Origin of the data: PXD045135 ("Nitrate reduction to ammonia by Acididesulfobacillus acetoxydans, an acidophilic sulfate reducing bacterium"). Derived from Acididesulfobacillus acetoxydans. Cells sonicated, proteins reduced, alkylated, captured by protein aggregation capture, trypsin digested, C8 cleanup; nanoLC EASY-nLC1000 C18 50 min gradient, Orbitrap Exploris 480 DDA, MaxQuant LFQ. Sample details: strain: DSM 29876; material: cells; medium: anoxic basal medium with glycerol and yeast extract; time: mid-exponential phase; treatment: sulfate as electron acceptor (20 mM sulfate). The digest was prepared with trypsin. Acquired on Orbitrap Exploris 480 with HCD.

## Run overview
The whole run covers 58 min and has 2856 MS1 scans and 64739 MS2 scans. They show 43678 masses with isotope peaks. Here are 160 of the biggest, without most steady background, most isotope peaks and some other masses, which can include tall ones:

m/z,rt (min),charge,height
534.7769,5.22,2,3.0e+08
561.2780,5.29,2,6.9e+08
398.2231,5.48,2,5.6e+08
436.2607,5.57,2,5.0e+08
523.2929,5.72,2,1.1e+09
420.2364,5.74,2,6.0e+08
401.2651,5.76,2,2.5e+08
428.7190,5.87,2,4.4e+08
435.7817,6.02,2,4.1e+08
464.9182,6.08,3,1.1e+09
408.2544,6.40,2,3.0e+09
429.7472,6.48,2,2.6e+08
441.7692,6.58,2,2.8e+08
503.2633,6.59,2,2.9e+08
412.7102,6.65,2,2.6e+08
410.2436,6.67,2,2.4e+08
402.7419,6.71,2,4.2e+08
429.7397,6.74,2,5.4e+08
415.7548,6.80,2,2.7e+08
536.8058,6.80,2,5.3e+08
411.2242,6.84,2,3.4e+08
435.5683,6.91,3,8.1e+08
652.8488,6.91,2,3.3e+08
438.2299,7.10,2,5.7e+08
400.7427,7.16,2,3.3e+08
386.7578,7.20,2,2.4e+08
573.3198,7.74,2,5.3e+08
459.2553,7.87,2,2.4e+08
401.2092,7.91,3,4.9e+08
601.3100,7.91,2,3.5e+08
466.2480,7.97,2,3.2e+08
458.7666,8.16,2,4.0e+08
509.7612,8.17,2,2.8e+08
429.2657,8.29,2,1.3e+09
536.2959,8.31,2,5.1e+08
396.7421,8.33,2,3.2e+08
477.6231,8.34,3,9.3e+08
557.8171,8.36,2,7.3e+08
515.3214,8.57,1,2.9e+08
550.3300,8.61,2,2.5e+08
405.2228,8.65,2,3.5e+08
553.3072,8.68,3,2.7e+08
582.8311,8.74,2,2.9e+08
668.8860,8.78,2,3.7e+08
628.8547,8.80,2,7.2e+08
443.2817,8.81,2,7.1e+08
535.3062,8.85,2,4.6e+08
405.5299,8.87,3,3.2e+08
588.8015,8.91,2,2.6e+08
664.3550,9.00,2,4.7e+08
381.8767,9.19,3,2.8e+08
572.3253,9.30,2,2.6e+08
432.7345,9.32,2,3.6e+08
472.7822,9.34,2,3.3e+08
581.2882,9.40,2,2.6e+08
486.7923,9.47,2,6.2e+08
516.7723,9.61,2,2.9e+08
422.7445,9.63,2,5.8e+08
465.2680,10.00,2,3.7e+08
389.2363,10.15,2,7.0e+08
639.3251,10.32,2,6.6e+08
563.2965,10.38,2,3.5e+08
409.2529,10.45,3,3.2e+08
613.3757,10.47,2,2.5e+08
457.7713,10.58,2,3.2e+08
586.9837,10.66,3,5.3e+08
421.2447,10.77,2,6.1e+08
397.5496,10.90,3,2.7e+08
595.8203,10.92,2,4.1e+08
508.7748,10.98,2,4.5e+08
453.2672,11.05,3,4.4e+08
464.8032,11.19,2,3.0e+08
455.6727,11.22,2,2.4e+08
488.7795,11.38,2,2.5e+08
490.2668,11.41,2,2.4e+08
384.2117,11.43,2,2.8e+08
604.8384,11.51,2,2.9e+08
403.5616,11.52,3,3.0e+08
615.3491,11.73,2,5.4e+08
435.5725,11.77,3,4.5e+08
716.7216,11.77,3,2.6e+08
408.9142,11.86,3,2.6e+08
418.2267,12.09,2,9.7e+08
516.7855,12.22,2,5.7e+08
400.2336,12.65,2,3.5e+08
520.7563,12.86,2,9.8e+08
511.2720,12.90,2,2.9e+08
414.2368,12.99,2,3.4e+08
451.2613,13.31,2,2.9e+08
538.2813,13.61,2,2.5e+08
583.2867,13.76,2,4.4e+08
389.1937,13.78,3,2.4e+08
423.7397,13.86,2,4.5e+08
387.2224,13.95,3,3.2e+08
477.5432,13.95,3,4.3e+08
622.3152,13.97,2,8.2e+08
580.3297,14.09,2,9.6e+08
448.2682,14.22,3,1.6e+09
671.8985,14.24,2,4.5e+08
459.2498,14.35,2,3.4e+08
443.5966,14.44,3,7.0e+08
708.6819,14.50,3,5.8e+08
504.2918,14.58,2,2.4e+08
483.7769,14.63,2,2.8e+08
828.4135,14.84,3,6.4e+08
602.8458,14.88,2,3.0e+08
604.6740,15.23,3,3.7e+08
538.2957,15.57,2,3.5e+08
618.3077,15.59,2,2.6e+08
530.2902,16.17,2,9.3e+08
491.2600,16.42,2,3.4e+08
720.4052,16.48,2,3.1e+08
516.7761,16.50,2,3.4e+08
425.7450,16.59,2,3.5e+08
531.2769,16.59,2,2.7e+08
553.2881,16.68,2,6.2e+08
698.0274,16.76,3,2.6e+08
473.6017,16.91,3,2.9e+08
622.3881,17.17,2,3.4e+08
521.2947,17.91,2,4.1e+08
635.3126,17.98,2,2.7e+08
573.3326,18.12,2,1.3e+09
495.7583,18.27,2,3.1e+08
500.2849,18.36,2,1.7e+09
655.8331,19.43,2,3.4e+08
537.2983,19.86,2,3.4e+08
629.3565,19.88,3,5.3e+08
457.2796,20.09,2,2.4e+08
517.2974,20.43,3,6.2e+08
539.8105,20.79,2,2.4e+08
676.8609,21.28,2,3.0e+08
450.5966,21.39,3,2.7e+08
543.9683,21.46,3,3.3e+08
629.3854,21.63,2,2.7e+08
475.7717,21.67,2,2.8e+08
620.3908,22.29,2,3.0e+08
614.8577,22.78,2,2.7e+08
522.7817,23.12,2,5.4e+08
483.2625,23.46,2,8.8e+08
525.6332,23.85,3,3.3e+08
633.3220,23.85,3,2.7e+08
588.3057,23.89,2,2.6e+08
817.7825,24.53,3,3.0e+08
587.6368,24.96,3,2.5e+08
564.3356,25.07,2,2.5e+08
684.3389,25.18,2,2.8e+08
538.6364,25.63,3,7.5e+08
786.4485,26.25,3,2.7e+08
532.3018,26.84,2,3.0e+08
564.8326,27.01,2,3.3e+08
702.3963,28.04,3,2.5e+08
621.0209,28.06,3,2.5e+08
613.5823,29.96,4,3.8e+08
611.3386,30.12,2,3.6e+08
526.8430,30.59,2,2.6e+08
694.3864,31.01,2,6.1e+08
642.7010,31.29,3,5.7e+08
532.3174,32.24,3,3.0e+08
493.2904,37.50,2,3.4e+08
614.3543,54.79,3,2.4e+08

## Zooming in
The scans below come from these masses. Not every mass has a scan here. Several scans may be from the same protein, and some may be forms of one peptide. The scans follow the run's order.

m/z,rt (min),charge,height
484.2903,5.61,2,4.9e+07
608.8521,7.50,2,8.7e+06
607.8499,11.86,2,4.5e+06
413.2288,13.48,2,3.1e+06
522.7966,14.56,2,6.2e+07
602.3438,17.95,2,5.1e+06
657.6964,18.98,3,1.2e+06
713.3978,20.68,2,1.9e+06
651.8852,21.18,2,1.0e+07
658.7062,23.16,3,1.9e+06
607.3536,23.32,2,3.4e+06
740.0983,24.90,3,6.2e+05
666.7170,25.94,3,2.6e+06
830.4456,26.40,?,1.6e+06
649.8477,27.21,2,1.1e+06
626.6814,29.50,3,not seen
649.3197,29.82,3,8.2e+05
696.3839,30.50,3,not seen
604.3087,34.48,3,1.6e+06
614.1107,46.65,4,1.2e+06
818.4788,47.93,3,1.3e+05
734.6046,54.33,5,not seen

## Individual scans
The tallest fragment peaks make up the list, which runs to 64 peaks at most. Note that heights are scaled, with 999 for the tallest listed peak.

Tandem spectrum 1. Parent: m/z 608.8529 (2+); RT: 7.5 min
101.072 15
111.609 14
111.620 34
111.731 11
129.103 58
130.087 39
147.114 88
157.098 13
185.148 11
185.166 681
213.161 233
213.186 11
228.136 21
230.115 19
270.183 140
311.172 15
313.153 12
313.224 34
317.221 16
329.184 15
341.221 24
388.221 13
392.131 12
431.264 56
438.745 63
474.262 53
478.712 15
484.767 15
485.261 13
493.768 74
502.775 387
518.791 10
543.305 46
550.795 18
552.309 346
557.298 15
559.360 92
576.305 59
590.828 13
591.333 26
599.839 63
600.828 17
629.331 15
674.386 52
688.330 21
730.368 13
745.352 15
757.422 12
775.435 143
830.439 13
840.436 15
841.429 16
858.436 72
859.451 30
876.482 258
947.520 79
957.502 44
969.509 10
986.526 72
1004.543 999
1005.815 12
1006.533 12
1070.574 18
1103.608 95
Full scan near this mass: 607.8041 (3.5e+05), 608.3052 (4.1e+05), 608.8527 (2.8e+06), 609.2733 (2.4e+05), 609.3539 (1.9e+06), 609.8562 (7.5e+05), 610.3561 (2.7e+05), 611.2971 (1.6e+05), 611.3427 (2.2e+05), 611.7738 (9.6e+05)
ID: IVGATTDKNGLK
Assignment confidence: firm
Other candidates: -
Source protein: Probable glycine dehydrogenase (decarboxylating) subunit 1 (gcvPA, A0A8S0WHQ8)
Fragment annotation: 129.103 y1-18; 130.087 y1-17; 147.114 y1; 157.098 int. VG; 185.166 a2; 213.161 b2; 228.136 int. VGA; 230.115 int. GAT; 270.183 b3; 313.224 a4; 317.221 y3; 329.184 y6-17^2; 341.221 b4; 388.221 y7^2; 431.264 y4; 438.745 y8^2; 474.262 y9^2; 493.768 y10-18^2; 502.775 y10^2; 543.305 y11-18^2; 552.309 y11^2; 559.360 y5; 674.386 y6; 757.422 y7-18; 775.435 y7; 859.451 y8-17; 876.482 y8; 947.520 y9; 957.502 b10; 986.526 y10-18; 1004.543 y10; 1103.608 y11

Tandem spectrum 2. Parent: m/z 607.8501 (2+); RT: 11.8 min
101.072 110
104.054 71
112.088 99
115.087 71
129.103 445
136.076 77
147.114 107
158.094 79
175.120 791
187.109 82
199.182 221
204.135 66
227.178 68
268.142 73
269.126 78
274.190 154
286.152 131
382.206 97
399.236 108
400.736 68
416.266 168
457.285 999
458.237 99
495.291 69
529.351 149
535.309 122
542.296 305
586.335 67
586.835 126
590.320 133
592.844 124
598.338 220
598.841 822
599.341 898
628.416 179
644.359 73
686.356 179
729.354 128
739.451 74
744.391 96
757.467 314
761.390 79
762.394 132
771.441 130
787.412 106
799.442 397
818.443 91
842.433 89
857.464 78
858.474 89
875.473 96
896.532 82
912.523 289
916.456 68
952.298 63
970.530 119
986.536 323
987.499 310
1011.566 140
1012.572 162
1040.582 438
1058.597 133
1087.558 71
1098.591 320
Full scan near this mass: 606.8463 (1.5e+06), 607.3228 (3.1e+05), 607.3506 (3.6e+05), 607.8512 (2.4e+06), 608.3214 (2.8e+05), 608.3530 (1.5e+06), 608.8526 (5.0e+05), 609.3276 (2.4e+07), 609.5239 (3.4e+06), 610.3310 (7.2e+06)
ID: VSDREVILQR
Assignment confidence: firm
Other candidates: -
Source protein: Uroporphyrinogen decarboxylase (DEACI_1611, A0A8S0W2S8)
Fragment annotation: 101.072 immonium Q; 112.088 immonium R-17; 158.094 y1-17; 175.120 y1; 187.109 b2; 199.182 int. IL-28; 227.178 int. IL; 286.152 y2-17; 399.236 y3-17; 416.266 y3; 457.285 y7^2; 458.237 b4; 529.351 y4; 598.841 prec-18^2; 599.341 prec-17^2; 628.416 y5; 686.356 b6; 739.451 y6-18; 757.467 y6; 771.441 a7; 799.442 b7; 896.532 y7-17; 912.523 b8; 1011.566 y8-17; 1012.572 y8-17 M+1; 1040.582 b9; 1098.591 y9-17

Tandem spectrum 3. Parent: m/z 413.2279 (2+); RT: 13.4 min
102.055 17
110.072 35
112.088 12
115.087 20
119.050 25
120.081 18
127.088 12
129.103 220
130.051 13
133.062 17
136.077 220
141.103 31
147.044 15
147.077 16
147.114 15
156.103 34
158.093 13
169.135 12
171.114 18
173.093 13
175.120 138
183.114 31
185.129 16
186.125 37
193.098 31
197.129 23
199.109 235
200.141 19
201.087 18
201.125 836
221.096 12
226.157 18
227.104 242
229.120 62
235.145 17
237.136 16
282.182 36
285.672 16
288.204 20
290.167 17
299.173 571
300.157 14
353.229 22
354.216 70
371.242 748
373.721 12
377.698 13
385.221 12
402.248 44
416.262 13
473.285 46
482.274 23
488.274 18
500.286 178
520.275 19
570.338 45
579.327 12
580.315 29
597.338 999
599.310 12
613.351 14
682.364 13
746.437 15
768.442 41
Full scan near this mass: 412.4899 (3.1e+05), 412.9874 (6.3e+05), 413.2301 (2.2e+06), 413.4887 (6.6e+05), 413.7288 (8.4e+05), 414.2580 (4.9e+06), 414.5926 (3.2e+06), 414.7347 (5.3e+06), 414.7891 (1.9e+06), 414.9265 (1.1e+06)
ID: DIPEPVR
Assignment confidence: good
Other candidates: -
Source protein: Probable glycine dehydrogenase (decarboxylating) subunit 1 (gcvPA, A0A8S0WHQ8)
Fragment annotation: 102.055 immonium E; 112.088 immonium R-17; 158.093 y1-17; 169.135 int. PV-28; 175.120 y1; 197.129 int. PV; 199.109 int. PE-28; 201.125 a2; 227.104 int. PE; 229.120 b2; 290.167 y5-18^2; 299.173 y5^2; 353.229 y3-18; 354.216 y3-17; 371.242 y3; 482.274 y4-18; 500.286 y4; 579.327 y5-18; 580.315 y5-17; 597.338 y5
Looks chimeric with: YGKYGLAKPTPANLR (4+, m/z 412.99): 288.204 y2; 402.248 y3; 473.285 y4; 570.338 y5; 682.364 b6; 768.442 y7

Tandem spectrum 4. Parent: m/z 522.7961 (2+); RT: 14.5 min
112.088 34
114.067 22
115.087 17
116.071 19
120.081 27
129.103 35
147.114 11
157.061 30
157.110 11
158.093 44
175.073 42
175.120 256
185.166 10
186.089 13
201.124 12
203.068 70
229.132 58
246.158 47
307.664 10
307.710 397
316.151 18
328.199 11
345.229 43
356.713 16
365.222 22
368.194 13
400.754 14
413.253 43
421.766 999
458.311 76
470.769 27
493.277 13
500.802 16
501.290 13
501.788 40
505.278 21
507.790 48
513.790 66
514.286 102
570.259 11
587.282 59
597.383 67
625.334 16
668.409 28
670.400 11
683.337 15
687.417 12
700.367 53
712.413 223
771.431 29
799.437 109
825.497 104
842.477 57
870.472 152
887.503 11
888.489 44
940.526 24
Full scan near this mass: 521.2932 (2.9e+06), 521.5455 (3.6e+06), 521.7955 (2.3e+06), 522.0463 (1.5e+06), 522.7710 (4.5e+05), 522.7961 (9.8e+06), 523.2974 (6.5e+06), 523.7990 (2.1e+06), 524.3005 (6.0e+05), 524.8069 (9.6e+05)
ID: SDIDRLVAR
Assignment confidence: firm
Other candidates: -
Source protein: Probable glycine dehydrogenase (decarboxylating) subunit 1 (gcvPA, A0A8S0WHQ8)
Fragment annotation: 112.088 immonium R-17; 157.110 y1-18; 158.093 y1-17; 175.073 a2; 175.120 y1; 203.068 b2; 229.132 y2-17; 246.158 y2; 307.710 y5^2; 316.151 b3; 328.199 y3-17; 345.229 y3; 356.713 y6-17^2; 365.222 y6^2; 413.253 y7-17^2; 421.766 y7^2; 458.311 y4; 470.769 y8-17^2; 513.790 prec-18^2; 514.286 prec-17^2; 570.259 b5-17; 587.282 b5; 597.383 y5-17; 683.337 b6-17; 700.367 b6; 712.413 y6-17; 799.437 b7; 825.497 y7-17; 842.477 a8; 870.472 b8; 940.526 y8-17

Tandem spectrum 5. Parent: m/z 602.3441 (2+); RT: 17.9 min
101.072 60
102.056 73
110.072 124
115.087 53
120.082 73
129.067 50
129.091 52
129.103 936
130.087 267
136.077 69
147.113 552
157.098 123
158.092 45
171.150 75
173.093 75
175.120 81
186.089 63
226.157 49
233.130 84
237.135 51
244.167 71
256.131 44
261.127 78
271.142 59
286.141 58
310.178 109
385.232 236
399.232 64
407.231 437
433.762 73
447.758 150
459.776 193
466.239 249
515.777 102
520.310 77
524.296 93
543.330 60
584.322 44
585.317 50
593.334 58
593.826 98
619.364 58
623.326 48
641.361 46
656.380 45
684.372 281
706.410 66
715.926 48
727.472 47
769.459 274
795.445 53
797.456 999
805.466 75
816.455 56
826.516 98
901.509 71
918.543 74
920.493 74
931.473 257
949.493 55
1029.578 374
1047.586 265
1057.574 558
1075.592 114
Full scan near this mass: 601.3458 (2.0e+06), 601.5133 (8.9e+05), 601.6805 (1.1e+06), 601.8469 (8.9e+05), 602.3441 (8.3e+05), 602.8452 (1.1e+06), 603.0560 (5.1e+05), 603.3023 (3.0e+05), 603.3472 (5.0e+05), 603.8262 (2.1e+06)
ID: GVEIRELPYK
Assignment confidence: firm
Other candidates: -
Source protein: Probable glycine dehydrogenase (decarboxylating) subunit 1 (gcvPA, A0A8S0WHQ8)
Fragment annotation: 102.056 immonium E; 129.103 a2; 130.087 y1-17; 136.077 immonium Y; 147.113 y1; 157.098 b2; 233.130 int. PY-28; 261.127 int. PY; 286.141 b3; 310.178 y2; 399.232 b7^2; 407.231 y3; 447.758 b8^2; 459.776 y7^2; 520.310 y4; 524.296 y8^2; 593.334 prec-18^2; 593.826 prec-17^2; 656.380 a6; 684.372 b6; 769.459 a7; 797.456 b7; 805.466 y6; 901.509 y7-17; 918.543 y7; 1029.578 y8-18; 1047.586 y8; 1057.574 b9

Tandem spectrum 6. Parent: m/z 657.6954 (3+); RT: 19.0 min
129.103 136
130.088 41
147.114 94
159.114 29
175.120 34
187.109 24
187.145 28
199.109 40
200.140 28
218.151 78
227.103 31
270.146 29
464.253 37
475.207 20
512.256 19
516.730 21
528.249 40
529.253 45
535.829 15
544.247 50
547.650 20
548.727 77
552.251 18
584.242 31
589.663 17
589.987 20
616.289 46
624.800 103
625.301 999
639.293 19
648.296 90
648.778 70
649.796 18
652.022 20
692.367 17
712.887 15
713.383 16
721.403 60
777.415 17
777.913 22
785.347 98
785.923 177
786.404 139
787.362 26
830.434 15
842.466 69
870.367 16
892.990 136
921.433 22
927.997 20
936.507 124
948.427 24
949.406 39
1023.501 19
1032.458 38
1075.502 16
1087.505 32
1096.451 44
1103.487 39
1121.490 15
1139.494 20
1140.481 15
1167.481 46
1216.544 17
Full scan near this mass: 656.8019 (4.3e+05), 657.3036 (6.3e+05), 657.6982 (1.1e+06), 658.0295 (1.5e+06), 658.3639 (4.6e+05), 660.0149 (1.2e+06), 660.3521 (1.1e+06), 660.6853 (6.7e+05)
ID: VSTIEQNEARQLEGLKR
Assignment confidence: good
Other candidates: -
Source protein: Resolvase, N-terminal catalytic domain protein (DEACI_0325, A0A8S0X6E1)
Fragment annotation: 159.114 a2; 175.120 y1; 187.109 b2; 200.140 y3-17^2; 270.146 b3-18; 535.829 y9^2; 652.022 prec-17^3; 712.887 y12-17^2; 713.383 y12-17^2 M+1; 721.403 y12^2; 777.415 y13-17^2; 777.913 y13-17^2 M+1; 785.923 y13^2; 842.466 y14^2; 892.990 y15^2; 927.997 y16-17^2; 936.507 y16^2

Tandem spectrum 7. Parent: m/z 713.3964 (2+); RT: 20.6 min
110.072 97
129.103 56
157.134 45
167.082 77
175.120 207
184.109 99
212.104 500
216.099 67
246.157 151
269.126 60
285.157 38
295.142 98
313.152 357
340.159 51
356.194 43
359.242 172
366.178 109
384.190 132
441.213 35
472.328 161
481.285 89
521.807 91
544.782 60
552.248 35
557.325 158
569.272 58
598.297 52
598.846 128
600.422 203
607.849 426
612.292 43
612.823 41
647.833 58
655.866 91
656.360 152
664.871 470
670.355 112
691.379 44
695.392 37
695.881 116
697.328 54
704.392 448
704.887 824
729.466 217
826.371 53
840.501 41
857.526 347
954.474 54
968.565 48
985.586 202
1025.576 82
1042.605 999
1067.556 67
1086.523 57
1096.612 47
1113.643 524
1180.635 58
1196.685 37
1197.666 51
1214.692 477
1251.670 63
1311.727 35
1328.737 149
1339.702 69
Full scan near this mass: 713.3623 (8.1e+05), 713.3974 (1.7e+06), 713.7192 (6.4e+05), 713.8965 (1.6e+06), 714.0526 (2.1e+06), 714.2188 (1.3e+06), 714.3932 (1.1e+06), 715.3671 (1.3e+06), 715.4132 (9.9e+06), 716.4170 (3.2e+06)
ID: PNTAGQQEKLLAR
Assignment confidence: firm
Other candidates: -
Source protein: Probable glycine dehydrogenase (decarboxylating) subunit 1 (gcvPA, A0A8S0WHQ8)
Fragment annotation: 175.120 y1; 184.109 a2; 212.104 b2; 216.099 int. NT; 246.157 y2; 285.157 a3; 295.142 b3-18; 313.152 b3; 356.194 a4; 359.242 y3; 366.178 b4-18; 384.190 b4; 441.213 b5; 472.328 y4; 521.807 y9^2; 552.248 b6-17; 557.325 y10^2; 569.272 b6; 598.846 y11-18^2; 600.422 y5; 607.849 y11^2; 655.866 y12-18^2; 656.360 y12-17^2; 664.871 y12^2; 697.328 b7; 704.392 prec-18^2; 704.887 prec-17^2; 729.466 y6; 826.371 b8; 840.501 y7-17; 857.526 y7; 954.474 b9; 968.565 y8-17; 985.586 y8; 1025.576 y9-17; 1042.605 y9; 1067.556 b10; 1096.612 y10-17; 1113.643 y10; 1180.635 b11; 1196.685 y11-18; 1197.666 y11-17; 1214.692 y11; 1251.670 b12; 1328.737 y12

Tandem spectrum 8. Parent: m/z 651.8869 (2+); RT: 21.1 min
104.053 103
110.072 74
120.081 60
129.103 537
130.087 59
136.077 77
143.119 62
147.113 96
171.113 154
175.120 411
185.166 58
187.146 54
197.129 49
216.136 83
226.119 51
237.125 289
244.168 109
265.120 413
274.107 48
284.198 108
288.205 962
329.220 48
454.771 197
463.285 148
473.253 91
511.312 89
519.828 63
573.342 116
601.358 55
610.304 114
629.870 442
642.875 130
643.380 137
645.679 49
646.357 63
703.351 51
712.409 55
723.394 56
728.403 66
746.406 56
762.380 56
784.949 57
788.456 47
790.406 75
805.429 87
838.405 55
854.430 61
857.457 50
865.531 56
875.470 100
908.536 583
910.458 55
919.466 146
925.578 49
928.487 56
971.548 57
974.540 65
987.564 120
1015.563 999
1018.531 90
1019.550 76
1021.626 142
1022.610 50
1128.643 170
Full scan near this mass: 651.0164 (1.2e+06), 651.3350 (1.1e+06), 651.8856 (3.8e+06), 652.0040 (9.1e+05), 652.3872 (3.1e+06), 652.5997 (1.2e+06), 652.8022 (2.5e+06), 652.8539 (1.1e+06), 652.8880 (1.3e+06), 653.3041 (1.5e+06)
ID: TYLPVRGVEIR
Assignment confidence: firm
Other candidates: -
Source protein: Probable glycine dehydrogenase (decarboxylating) subunit 1 (gcvPA, A0A8S0WHQ8)
Fragment annotation: 136.077 immonium Y; 175.120 y1; 197.129 int. PV; 237.125 a2; 265.120 b2; 288.205 y2; 454.771 y8-17^2; 463.285 y8^2; 511.312 y9-17^2; 519.828 y9^2; 573.342 y5; 601.358 y10^2; 642.875 prec-18^2; 643.380 prec-18^2 M+1; 908.536 y8-17; 987.564 a9; 1015.563 b9; 1021.626 y9-17; 1128.643 b10
Looks chimeric with: VAIVNGSGGGFVPK (2+, m/z 651.37): 147.113 y1; 171.113 b2; 244.168 y2; 284.198 b3; 805.429 y9; 919.466 y10; 1018.531 y11

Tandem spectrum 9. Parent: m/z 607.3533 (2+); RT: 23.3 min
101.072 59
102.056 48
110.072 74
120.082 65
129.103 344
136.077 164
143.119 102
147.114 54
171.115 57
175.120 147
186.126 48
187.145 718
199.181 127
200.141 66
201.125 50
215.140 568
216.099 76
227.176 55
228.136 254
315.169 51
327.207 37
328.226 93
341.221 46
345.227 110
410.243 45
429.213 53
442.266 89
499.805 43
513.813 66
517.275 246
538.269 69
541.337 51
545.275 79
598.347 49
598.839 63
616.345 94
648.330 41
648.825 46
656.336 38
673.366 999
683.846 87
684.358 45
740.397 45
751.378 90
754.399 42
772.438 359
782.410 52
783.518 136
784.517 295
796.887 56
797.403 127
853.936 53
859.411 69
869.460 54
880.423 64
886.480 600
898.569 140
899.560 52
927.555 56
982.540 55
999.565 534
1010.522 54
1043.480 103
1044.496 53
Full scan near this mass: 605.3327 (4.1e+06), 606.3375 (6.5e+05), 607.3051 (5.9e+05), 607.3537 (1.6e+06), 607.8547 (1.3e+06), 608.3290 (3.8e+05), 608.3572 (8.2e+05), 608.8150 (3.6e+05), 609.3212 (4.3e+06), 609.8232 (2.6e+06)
ID: TIINVGVGDAVR
Assignment confidence: firm
Other candidates: -
Source protein: Fructose-like phosphotransferase enzyme IIB component 2 (DEACI_0755, A0A8S0Y1Y5)
Fragment annotation: 143.119 int. AV-28; 171.115 int. AV; 175.120 y1; 187.145 a2; 199.181 int. II-28; 200.141 int. IN-28; 215.140 b2; 227.176 int. II; 228.136 int. IN; 327.207 int. INV; 328.226 b3; 341.221 int. IIN; 345.227 y3; 442.266 b4; 517.275 y5; 541.337 b5; 598.347 prec-18^2; 598.839 prec-17^2; 616.345 y6; 656.336 y7-17; 673.366 y7; 772.438 y8; 886.480 y9; 982.540 y10-17; 999.565 y10

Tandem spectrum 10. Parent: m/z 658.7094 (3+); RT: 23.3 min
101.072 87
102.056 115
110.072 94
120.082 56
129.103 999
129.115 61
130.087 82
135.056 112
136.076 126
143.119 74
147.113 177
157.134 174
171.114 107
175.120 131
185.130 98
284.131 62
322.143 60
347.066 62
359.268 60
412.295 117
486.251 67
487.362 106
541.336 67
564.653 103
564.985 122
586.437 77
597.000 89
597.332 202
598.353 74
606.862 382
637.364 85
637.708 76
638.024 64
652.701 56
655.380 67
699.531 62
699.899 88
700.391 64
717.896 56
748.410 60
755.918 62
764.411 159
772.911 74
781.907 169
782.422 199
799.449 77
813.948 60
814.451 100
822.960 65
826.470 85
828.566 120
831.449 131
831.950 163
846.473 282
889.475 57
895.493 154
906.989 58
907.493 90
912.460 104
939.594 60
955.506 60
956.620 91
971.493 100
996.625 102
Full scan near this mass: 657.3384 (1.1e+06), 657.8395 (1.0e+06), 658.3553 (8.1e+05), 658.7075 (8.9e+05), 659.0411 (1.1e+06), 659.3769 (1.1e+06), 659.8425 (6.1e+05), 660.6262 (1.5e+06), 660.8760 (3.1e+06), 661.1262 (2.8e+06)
ID: ALKVEGGM(+15.99)SEQELVKLVK
Assignment confidence: firm
Other candidates: -
Source protein: Probable glycine dehydrogenase (decarboxylating) subunit 1 (gcvPA, A0A8S0WHQ8)
Fragment annotation: 101.072 immonium Q; 102.056 immonium E; 129.103 y1-18; 130.087 y1-17; 147.113 y1; 157.134 a2; 185.130 b2; 359.268 y3; 412.295 b4; 487.362 y4; 541.336 b5; 586.437 y5; 597.332 y16^3; 598.353 b6; 637.364 b7-18; 652.701 prec-18^3; 655.380 b7; 772.911 y14-18^2; 781.907 y14^2; 799.449 y15-64^2; 828.566 y7; 831.449 y15^2; 831.950 y15^2 M+1; 895.493 y16^2; 939.594 y8-17; 956.620 y8

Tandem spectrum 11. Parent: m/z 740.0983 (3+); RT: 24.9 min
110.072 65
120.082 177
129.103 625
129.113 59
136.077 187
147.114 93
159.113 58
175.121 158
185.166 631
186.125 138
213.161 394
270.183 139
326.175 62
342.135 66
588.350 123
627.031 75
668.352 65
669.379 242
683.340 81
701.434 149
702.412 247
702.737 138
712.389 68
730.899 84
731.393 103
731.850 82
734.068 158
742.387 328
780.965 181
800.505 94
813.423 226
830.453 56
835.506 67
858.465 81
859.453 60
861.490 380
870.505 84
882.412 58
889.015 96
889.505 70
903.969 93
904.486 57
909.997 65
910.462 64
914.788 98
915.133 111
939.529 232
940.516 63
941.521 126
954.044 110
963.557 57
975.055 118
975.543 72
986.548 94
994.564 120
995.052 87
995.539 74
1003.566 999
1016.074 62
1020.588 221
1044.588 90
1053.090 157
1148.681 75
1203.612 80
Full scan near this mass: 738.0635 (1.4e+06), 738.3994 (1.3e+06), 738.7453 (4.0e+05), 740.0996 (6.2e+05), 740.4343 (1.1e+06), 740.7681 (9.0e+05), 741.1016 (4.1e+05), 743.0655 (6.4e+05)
Relative to scan 1, this peptide measures about 1001.58 Da heavier. The peaks in common include that scan's b2 and b3. Moved by the same mass, divided by the ion's charge: scan 1's y1 to 1148.681 (y10 here), y7^2 to 889.015 (y16^2 here), y8^2 to 939.529 (y17^2 here), y9^2 to 975.055 (y18^2 here), y10^2 to 1003.566 (y19^2 here).
ID: IVGATTDKNGLKGYVLTLQAR
Assignment confidence: firm
Other candidates: -
Source protein: Probable glycine dehydrogenase (decarboxylating) subunit 1 (gcvPA, A0A8S0WHQ8)
Fragment annotation: 129.113 immonium R; 136.077 immonium Y; 175.121 y1; 185.166 a2; 186.125 int. KG; 213.161 b2; 270.183 b3; 588.350 y5; 669.379 y19^3; 701.434 y6; 780.965 y14^2; 800.505 y7; 889.015 y16^2; 939.529 y17^2; 963.557 y8; 975.055 y18^2; 994.564 y19-18^2; 995.052 y19-17^2; 1003.566 y19^2; 1020.588 y9; 1044.588 y20-17^2; 1053.090 y20^2; 1148.681 y10

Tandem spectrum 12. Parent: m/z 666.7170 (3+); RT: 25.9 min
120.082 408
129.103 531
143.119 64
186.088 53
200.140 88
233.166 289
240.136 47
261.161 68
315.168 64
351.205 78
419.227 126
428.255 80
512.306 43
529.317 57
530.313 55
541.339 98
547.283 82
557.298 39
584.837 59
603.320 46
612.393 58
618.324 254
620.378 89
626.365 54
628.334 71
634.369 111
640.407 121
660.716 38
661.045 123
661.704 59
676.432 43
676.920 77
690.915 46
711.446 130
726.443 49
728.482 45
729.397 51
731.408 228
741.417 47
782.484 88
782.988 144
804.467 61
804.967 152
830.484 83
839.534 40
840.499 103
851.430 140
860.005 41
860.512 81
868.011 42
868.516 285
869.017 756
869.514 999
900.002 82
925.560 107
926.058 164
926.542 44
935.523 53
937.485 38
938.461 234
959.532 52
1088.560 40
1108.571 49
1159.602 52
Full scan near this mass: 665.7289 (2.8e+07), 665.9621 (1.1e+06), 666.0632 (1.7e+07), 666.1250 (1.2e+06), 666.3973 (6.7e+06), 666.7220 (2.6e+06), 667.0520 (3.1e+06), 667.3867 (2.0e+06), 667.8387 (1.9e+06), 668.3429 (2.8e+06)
ID: KADIIVAKAEEVIAQKGQS
Assignment confidence: firm
Other candidates: -
Source protein: Fructose-like phosphotransferase enzyme IIB component 2 (DEACI_0755, A0A8S0Y1Y5)
Fragment annotation: 200.140 b2; 315.168 b3; 419.227 y4; 428.255 b4; 541.339 b5; 547.283 y5; 584.837 b11^2; 618.324 y6; 634.369 b12^2; 640.407 b6; 660.716 prec-18^3; 661.045 prec-17^3; 690.915 b13^2; 711.446 b7; 726.443 b14^2; 729.397 y14^2; 731.408 y7; 830.484 y8; 839.534 b8; 900.002 y17^2; 935.523 y18^2; 959.532 y9; 1088.560 y10; 1159.602 y11

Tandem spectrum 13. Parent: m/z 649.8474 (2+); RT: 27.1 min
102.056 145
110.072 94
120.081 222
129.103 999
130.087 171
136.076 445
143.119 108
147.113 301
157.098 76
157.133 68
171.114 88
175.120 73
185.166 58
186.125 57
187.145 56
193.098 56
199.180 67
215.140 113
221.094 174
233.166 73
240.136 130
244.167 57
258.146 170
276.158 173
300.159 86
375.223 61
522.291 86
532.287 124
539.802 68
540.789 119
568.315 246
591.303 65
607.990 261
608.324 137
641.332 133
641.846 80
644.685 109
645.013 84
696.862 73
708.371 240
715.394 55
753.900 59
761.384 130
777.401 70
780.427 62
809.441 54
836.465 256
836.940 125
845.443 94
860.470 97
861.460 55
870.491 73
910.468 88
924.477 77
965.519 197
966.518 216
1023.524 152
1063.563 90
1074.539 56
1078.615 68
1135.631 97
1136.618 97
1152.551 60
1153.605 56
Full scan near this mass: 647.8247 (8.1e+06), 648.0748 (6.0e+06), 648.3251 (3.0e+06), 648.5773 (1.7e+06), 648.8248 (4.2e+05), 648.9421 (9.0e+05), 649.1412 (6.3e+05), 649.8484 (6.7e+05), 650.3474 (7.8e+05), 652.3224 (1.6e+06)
ID: YGIEKWFVEK
Assignment confidence: firm
Other candidates: -
Source protein: Resolvase, N-terminal catalytic domain protein (DEACI_0325, A0A8S0X6E1)
Fragment annotation: 102.056 immonium E; 120.081 immonium F; 129.103 y1-18; 130.087 y1-17; 136.076 immonium Y; 143.119 int. GI-28; 147.113 y1; 171.114 int. GI; 193.098 a2; 221.094 b2; 258.146 y2-18; 276.158 y2; 300.159 int. GIE; 375.223 y3; 522.291 y4; 539.802 y8^2; 568.315 y9^2; 591.303 b5; 641.332 prec-17^2; 708.371 y5; 777.401 b6; 836.465 y6; 924.477 b7; 965.519 y7; 966.518 y7 M+1; 1023.524 b8; 1135.631 y9; 1152.551 b9

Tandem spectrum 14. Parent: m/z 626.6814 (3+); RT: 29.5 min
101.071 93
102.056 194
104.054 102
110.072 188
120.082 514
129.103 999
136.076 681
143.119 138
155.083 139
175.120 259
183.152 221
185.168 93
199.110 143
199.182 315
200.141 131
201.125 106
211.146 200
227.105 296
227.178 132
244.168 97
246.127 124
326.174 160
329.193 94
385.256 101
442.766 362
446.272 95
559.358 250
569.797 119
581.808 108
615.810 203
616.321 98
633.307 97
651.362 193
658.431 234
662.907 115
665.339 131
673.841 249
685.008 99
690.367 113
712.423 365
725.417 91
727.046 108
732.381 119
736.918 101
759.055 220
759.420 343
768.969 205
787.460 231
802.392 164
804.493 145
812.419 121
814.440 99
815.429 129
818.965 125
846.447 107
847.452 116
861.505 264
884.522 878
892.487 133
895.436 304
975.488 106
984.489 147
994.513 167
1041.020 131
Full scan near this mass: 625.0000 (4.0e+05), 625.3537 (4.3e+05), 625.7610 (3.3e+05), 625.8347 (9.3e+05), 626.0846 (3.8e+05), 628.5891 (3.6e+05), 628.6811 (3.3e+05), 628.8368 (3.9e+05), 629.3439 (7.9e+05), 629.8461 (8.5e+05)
ID: FKNNEVYVPEVLISAR
Assignment confidence: firm
Other candidates: -
Source protein: Cobalamin (Vitamin B12)-binding domain protein (DEACI_2060, A0A8S0WNL6)
Fragment annotation: 102.056 immonium E; 120.082 immonium F; 136.076 immonium Y; 175.120 y1; 326.174 int. VPE; 442.766 y8^2; 446.272 y4; 559.358 y5; 633.307 b5; 658.431 y6; 732.381 b6; 787.460 y7; 884.522 y8; 895.436 b7; 994.513 b8

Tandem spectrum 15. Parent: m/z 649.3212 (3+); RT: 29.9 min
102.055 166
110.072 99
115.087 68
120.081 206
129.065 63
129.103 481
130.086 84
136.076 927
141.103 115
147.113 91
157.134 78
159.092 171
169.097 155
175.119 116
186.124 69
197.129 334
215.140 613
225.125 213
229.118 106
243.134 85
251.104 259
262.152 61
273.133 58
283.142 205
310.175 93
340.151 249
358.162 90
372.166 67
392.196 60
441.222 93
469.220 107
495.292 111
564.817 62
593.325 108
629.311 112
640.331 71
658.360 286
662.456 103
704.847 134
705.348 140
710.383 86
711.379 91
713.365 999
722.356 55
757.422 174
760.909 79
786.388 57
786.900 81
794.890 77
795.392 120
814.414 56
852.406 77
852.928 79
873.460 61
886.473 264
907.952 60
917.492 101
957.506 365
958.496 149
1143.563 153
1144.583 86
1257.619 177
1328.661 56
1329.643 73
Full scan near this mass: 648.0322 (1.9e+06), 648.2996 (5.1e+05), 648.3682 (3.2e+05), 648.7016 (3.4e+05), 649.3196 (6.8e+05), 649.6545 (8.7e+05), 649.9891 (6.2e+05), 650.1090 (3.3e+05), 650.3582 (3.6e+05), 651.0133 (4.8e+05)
ID: EIDYPANWAEVYGKYK
Assignment confidence: firm
Other candidates: -
Source protein: Resolvase, N-terminal catalytic domain protein (DEACI_0325, A0A8S0X6E1)
Fragment annotation: 102.055 a1; 129.103 y1-18; 130.086 y1-17; 136.076 immonium Y; 141.103 int. PA-28; 147.113 y1; 159.092 immonium W; 169.097 int. PA; 186.124 int. GK; 215.140 a2; 225.125 b2-18; 229.118 int. ID; 243.134 b2; 283.142 int. PAN; 310.175 y2; 340.151 b3-18; 358.162 b3; 372.166 int. ANW; 469.220 int. PANW; 495.292 y4; 629.311 y10^2; 658.360 y5; 704.847 y12-17^2; 705.348 y12-17^2 M+1; 713.365 y12^2; 757.422 y6; 786.388 y13-17^2; 794.890 y13^2; 795.392 y13^2 M+1; 852.406 y14^2; 886.473 y7; 957.506 y8; 1143.563 y9; 1257.619 y10; 1328.661 y11

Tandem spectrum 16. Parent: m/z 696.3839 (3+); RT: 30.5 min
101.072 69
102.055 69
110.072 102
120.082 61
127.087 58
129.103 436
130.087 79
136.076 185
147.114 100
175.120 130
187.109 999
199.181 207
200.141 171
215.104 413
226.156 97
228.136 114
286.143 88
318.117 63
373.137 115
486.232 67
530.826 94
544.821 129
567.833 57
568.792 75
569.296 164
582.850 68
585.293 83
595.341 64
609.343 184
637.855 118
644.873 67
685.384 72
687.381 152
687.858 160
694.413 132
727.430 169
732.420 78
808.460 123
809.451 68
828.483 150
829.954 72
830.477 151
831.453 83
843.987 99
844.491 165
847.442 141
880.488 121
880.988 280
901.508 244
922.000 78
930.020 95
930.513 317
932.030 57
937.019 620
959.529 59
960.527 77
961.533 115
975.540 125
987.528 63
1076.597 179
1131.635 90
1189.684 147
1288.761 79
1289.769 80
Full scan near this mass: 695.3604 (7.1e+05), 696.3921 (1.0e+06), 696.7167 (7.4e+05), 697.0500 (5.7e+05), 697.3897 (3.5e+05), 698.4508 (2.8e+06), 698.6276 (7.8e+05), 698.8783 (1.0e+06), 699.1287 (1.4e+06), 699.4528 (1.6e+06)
ID: DVADADIVVLTKDMAIKNR
Assignment confidence: firm
Other candidates: -
Source protein: Fructose-like phosphotransferase enzyme IIB component 2 (DEACI_0755, A0A8S0Y1Y5)
Fragment annotation: 175.120 y1; 187.109 a2; 215.104 b2; 286.143 b3; 373.137 int. ADAD; 595.341 y10^2; 644.873 y11^2; 694.413 y12^2; 732.420 y6; 808.460 y14^2; 843.987 y15^2; 844.491 y15^2 M+1; 847.442 y7; 901.508 y16^2; 937.019 y17^2; 975.540 y8; 1076.597 y9; 1189.684 y10; 1288.761 y11; 1289.769 y11 M+1

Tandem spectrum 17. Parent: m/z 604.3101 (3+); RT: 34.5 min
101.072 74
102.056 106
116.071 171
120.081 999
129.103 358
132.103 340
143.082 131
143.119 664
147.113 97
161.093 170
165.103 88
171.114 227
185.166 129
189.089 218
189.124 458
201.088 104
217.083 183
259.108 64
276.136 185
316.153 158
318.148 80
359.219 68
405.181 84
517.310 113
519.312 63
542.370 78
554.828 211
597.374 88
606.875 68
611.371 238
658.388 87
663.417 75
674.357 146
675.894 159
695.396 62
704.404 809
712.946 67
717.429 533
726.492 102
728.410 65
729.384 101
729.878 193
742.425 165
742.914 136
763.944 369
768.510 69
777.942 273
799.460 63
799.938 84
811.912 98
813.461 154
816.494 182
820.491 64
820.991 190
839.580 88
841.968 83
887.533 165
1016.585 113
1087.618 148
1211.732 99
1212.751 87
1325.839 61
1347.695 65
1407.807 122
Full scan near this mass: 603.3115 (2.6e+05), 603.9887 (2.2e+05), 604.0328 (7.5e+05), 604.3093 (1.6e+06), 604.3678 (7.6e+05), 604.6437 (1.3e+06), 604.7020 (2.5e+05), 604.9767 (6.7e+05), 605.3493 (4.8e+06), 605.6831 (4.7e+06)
ID: STFQEMAEAVISGNAKK
Assignment confidence: firm
Other candidates: -
Source protein: Cobalamin (Vitamin B12)-binding domain protein (DEACI_2060, A0A8S0WNL6)
Fragment annotation: 101.072 immonium Q; 102.056 immonium E; 120.081 immonium F; 129.103 y1-18; 147.113 y1; 161.093 a2; 189.089 b2; 318.148 b3-18; 359.219 y7^2; 405.181 int. FQE; 517.310 y5; 674.357 y13^2; 717.429 y7; 729.384 y14-18^2; 729.878 y14-17^2; 799.460 y8-17; 811.912 y15^2; 816.494 y8; 887.533 y9; 1016.585 y10; 1087.618 y11; 1347.695 y13
Looks chimeric with: AVSEVLDSGLLALGPKLK (3+, m/z 604.03): 171.114 b2; 542.370 y5; 726.492 y7; 839.580 y8; 1211.732 y12

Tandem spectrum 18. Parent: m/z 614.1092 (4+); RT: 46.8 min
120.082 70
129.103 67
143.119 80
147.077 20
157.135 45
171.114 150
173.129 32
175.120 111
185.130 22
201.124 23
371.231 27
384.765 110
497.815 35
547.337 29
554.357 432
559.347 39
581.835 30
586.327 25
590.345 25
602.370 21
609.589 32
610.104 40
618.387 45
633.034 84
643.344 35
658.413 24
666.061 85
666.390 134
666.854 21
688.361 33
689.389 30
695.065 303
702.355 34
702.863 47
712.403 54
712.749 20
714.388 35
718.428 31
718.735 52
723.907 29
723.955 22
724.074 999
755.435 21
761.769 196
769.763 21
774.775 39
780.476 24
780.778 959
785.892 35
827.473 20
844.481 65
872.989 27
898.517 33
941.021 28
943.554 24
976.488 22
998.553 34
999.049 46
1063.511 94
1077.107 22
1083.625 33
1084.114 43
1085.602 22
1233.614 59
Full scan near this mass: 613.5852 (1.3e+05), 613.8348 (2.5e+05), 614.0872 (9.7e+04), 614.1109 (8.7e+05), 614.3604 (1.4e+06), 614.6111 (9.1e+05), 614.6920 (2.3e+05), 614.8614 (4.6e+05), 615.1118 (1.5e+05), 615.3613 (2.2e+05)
ID: IGISSVEELFRDIPEPVRLKR
Assignment confidence: firm
Other candidates: -
Source protein: Probable glycine dehydrogenase (decarboxylating) subunit 1 (gcvPA, A0A8S0WHQ8)
Fragment annotation: 120.082 immonium F; 143.119 a2; 171.114 b2; 173.129 int. IS-28; 175.120 y1; 201.124 int. IS; 371.231 b4; 384.765 y6^2; 497.815 y8^2; 554.357 y9^2; 633.034 y15^3; 695.065 y17^3; 724.074 y18^3; 761.769 y19^3; 780.778 y20^3; 1085.602 y18^2

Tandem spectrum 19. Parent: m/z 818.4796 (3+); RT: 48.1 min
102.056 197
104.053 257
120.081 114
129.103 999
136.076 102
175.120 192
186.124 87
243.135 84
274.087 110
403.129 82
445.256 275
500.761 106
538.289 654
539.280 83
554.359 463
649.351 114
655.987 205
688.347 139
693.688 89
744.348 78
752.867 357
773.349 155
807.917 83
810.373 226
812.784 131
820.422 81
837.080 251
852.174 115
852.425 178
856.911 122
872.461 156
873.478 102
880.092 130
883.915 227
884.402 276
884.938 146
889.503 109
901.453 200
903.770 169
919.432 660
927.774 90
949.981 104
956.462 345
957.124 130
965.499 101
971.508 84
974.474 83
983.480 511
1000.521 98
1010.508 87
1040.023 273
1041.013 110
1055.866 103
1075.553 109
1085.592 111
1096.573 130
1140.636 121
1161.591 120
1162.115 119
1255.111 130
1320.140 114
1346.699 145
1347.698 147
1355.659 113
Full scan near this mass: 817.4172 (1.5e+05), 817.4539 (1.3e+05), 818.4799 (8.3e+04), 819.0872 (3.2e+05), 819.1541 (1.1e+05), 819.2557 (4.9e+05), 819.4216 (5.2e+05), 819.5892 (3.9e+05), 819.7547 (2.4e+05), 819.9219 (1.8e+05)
Same neutral mass as scan 18, in a different charge state. The peaks in common include that scan's y1, y9^2 and y18^2.
ID: IGISSVEELFRDIPEPVRLKR
Assignment confidence: tentative
Other candidates: -
Source protein: Probable glycine dehydrogenase (decarboxylating) subunit 1 (gcvPA, A0A8S0WHQ8), if the peptide is right
Fragment annotation: 102.056 immonium E; 120.081 immonium F; 175.120 y1; 554.359 y9^2; 812.784 prec-17^3; 1075.553 b10; 1085.592 y18^2; 1346.699 b12; 1347.698 b12 M+1

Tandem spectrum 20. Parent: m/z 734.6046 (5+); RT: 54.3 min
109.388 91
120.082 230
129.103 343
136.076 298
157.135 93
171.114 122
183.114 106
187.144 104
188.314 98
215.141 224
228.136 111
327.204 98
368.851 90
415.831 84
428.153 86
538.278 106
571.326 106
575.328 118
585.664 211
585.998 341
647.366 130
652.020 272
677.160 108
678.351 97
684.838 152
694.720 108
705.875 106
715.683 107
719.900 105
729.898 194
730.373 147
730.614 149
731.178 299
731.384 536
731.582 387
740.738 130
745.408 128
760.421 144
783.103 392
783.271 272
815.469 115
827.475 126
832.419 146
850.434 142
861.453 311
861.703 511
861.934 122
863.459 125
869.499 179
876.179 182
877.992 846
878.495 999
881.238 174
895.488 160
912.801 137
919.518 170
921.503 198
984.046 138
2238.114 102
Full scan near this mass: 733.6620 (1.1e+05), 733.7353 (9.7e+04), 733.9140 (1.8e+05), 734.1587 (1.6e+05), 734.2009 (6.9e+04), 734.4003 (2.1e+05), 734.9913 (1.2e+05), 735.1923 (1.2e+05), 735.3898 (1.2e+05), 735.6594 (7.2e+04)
ID: unidentified

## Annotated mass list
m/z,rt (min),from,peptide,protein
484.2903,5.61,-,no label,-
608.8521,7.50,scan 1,IVGATTDKNGLK,gcvPA
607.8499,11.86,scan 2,VSDREVILQR,Uroporphyrinogen decarboxylase (A0A8S0W2S8)
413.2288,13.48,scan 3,DIPEPVR,gcvPA
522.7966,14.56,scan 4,SDIDRLVAR,gcvPA
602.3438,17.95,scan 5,GVEIRELPYK,gcvPA
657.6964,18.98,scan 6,VSTIEQNEARQLEGLKR,"Resolvase, N-terminal catalytic domain protein (A0A8S0X6E1)"
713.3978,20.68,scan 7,PNTAGQQEKLLAR,gcvPA
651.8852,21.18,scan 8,TYLPVRGVEIR,gcvPA
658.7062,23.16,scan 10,ALKVEGGM(+15.99)SEQELVKLVK,gcvPA
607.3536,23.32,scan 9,TIINVGVGDAVR,Fructose-like phosphotransferase enzyme IIB component 2 (A0A8S0Y1Y5)
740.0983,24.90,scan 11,IVGATTDKNGLKGYVLTLQAR,gcvPA
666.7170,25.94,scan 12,KADIIVAKAEEVIAQKGQS,Fructose-like phosphotransferase enzyme IIB component 2 (A0A8S0Y1Y5)
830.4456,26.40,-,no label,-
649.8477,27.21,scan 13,YGIEKWFVEK,"Resolvase, N-terminal catalytic domain protein (A0A8S0X6E1)"
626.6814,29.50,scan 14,FKNNEVYVPEVLISAR,Cobalamin (Vitamin B12)-binding domain protein (A0A8S0WNL6)
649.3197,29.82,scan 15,EIDYPANWAEVYGKYK,"Resolvase, N-terminal catalytic domain protein (A0A8S0X6E1)"
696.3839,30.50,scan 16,DVADADIVVLTKDMAIKNR,Fructose-like phosphotransferase enzyme IIB component 2 (A0A8S0Y1Y5)
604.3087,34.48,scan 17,STFQEMAEAVISGNAKK,Cobalamin (Vitamin B12)-binding domain protein (A0A8S0WNL6)
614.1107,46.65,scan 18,IGISSVEELFRDIPEPVRLKR,gcvPA
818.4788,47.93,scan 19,IGISSVEELFRDIPEPVRLKR (uncertain),"gcvPA, if the peptide is right"
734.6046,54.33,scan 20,no label,-

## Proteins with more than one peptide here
- Scans 1, 3, 4, 5, 7, 8, 10, 11 and 18: 9 peptides of Probable glycine dehydrogenase (decarboxylating) subunit 1 (gcvPA, A0A8S0WHQ8). These scans cover residues 2-53, 169-184, 290-310 and 430-438 of its 443 residues. Scan 19 may belong here too.
- Scans 6, 13 and 15: 3 peptides of Resolvase, N-terminal catalytic domain protein (DEACI_0325, A0A8S0X6E1). These scans cover residues 8-34 and 141-156 of its 194 residues.
- Scans 9, 12 and 16: 3 peptides of Fructose-like phosphotransferase enzyme IIB component 2 (DEACI_0755, A0A8S0Y1Y5). These scans cover residues 52-70 and 77-107 of its 107 residues.
- Scans 14 and 17: 2 peptides of Cobalamin (Vitamin B12)-binding domain protein (DEACI_2060, A0A8S0WNL6). These scans cover residues 2-18 and 52-67 of its 207 residues.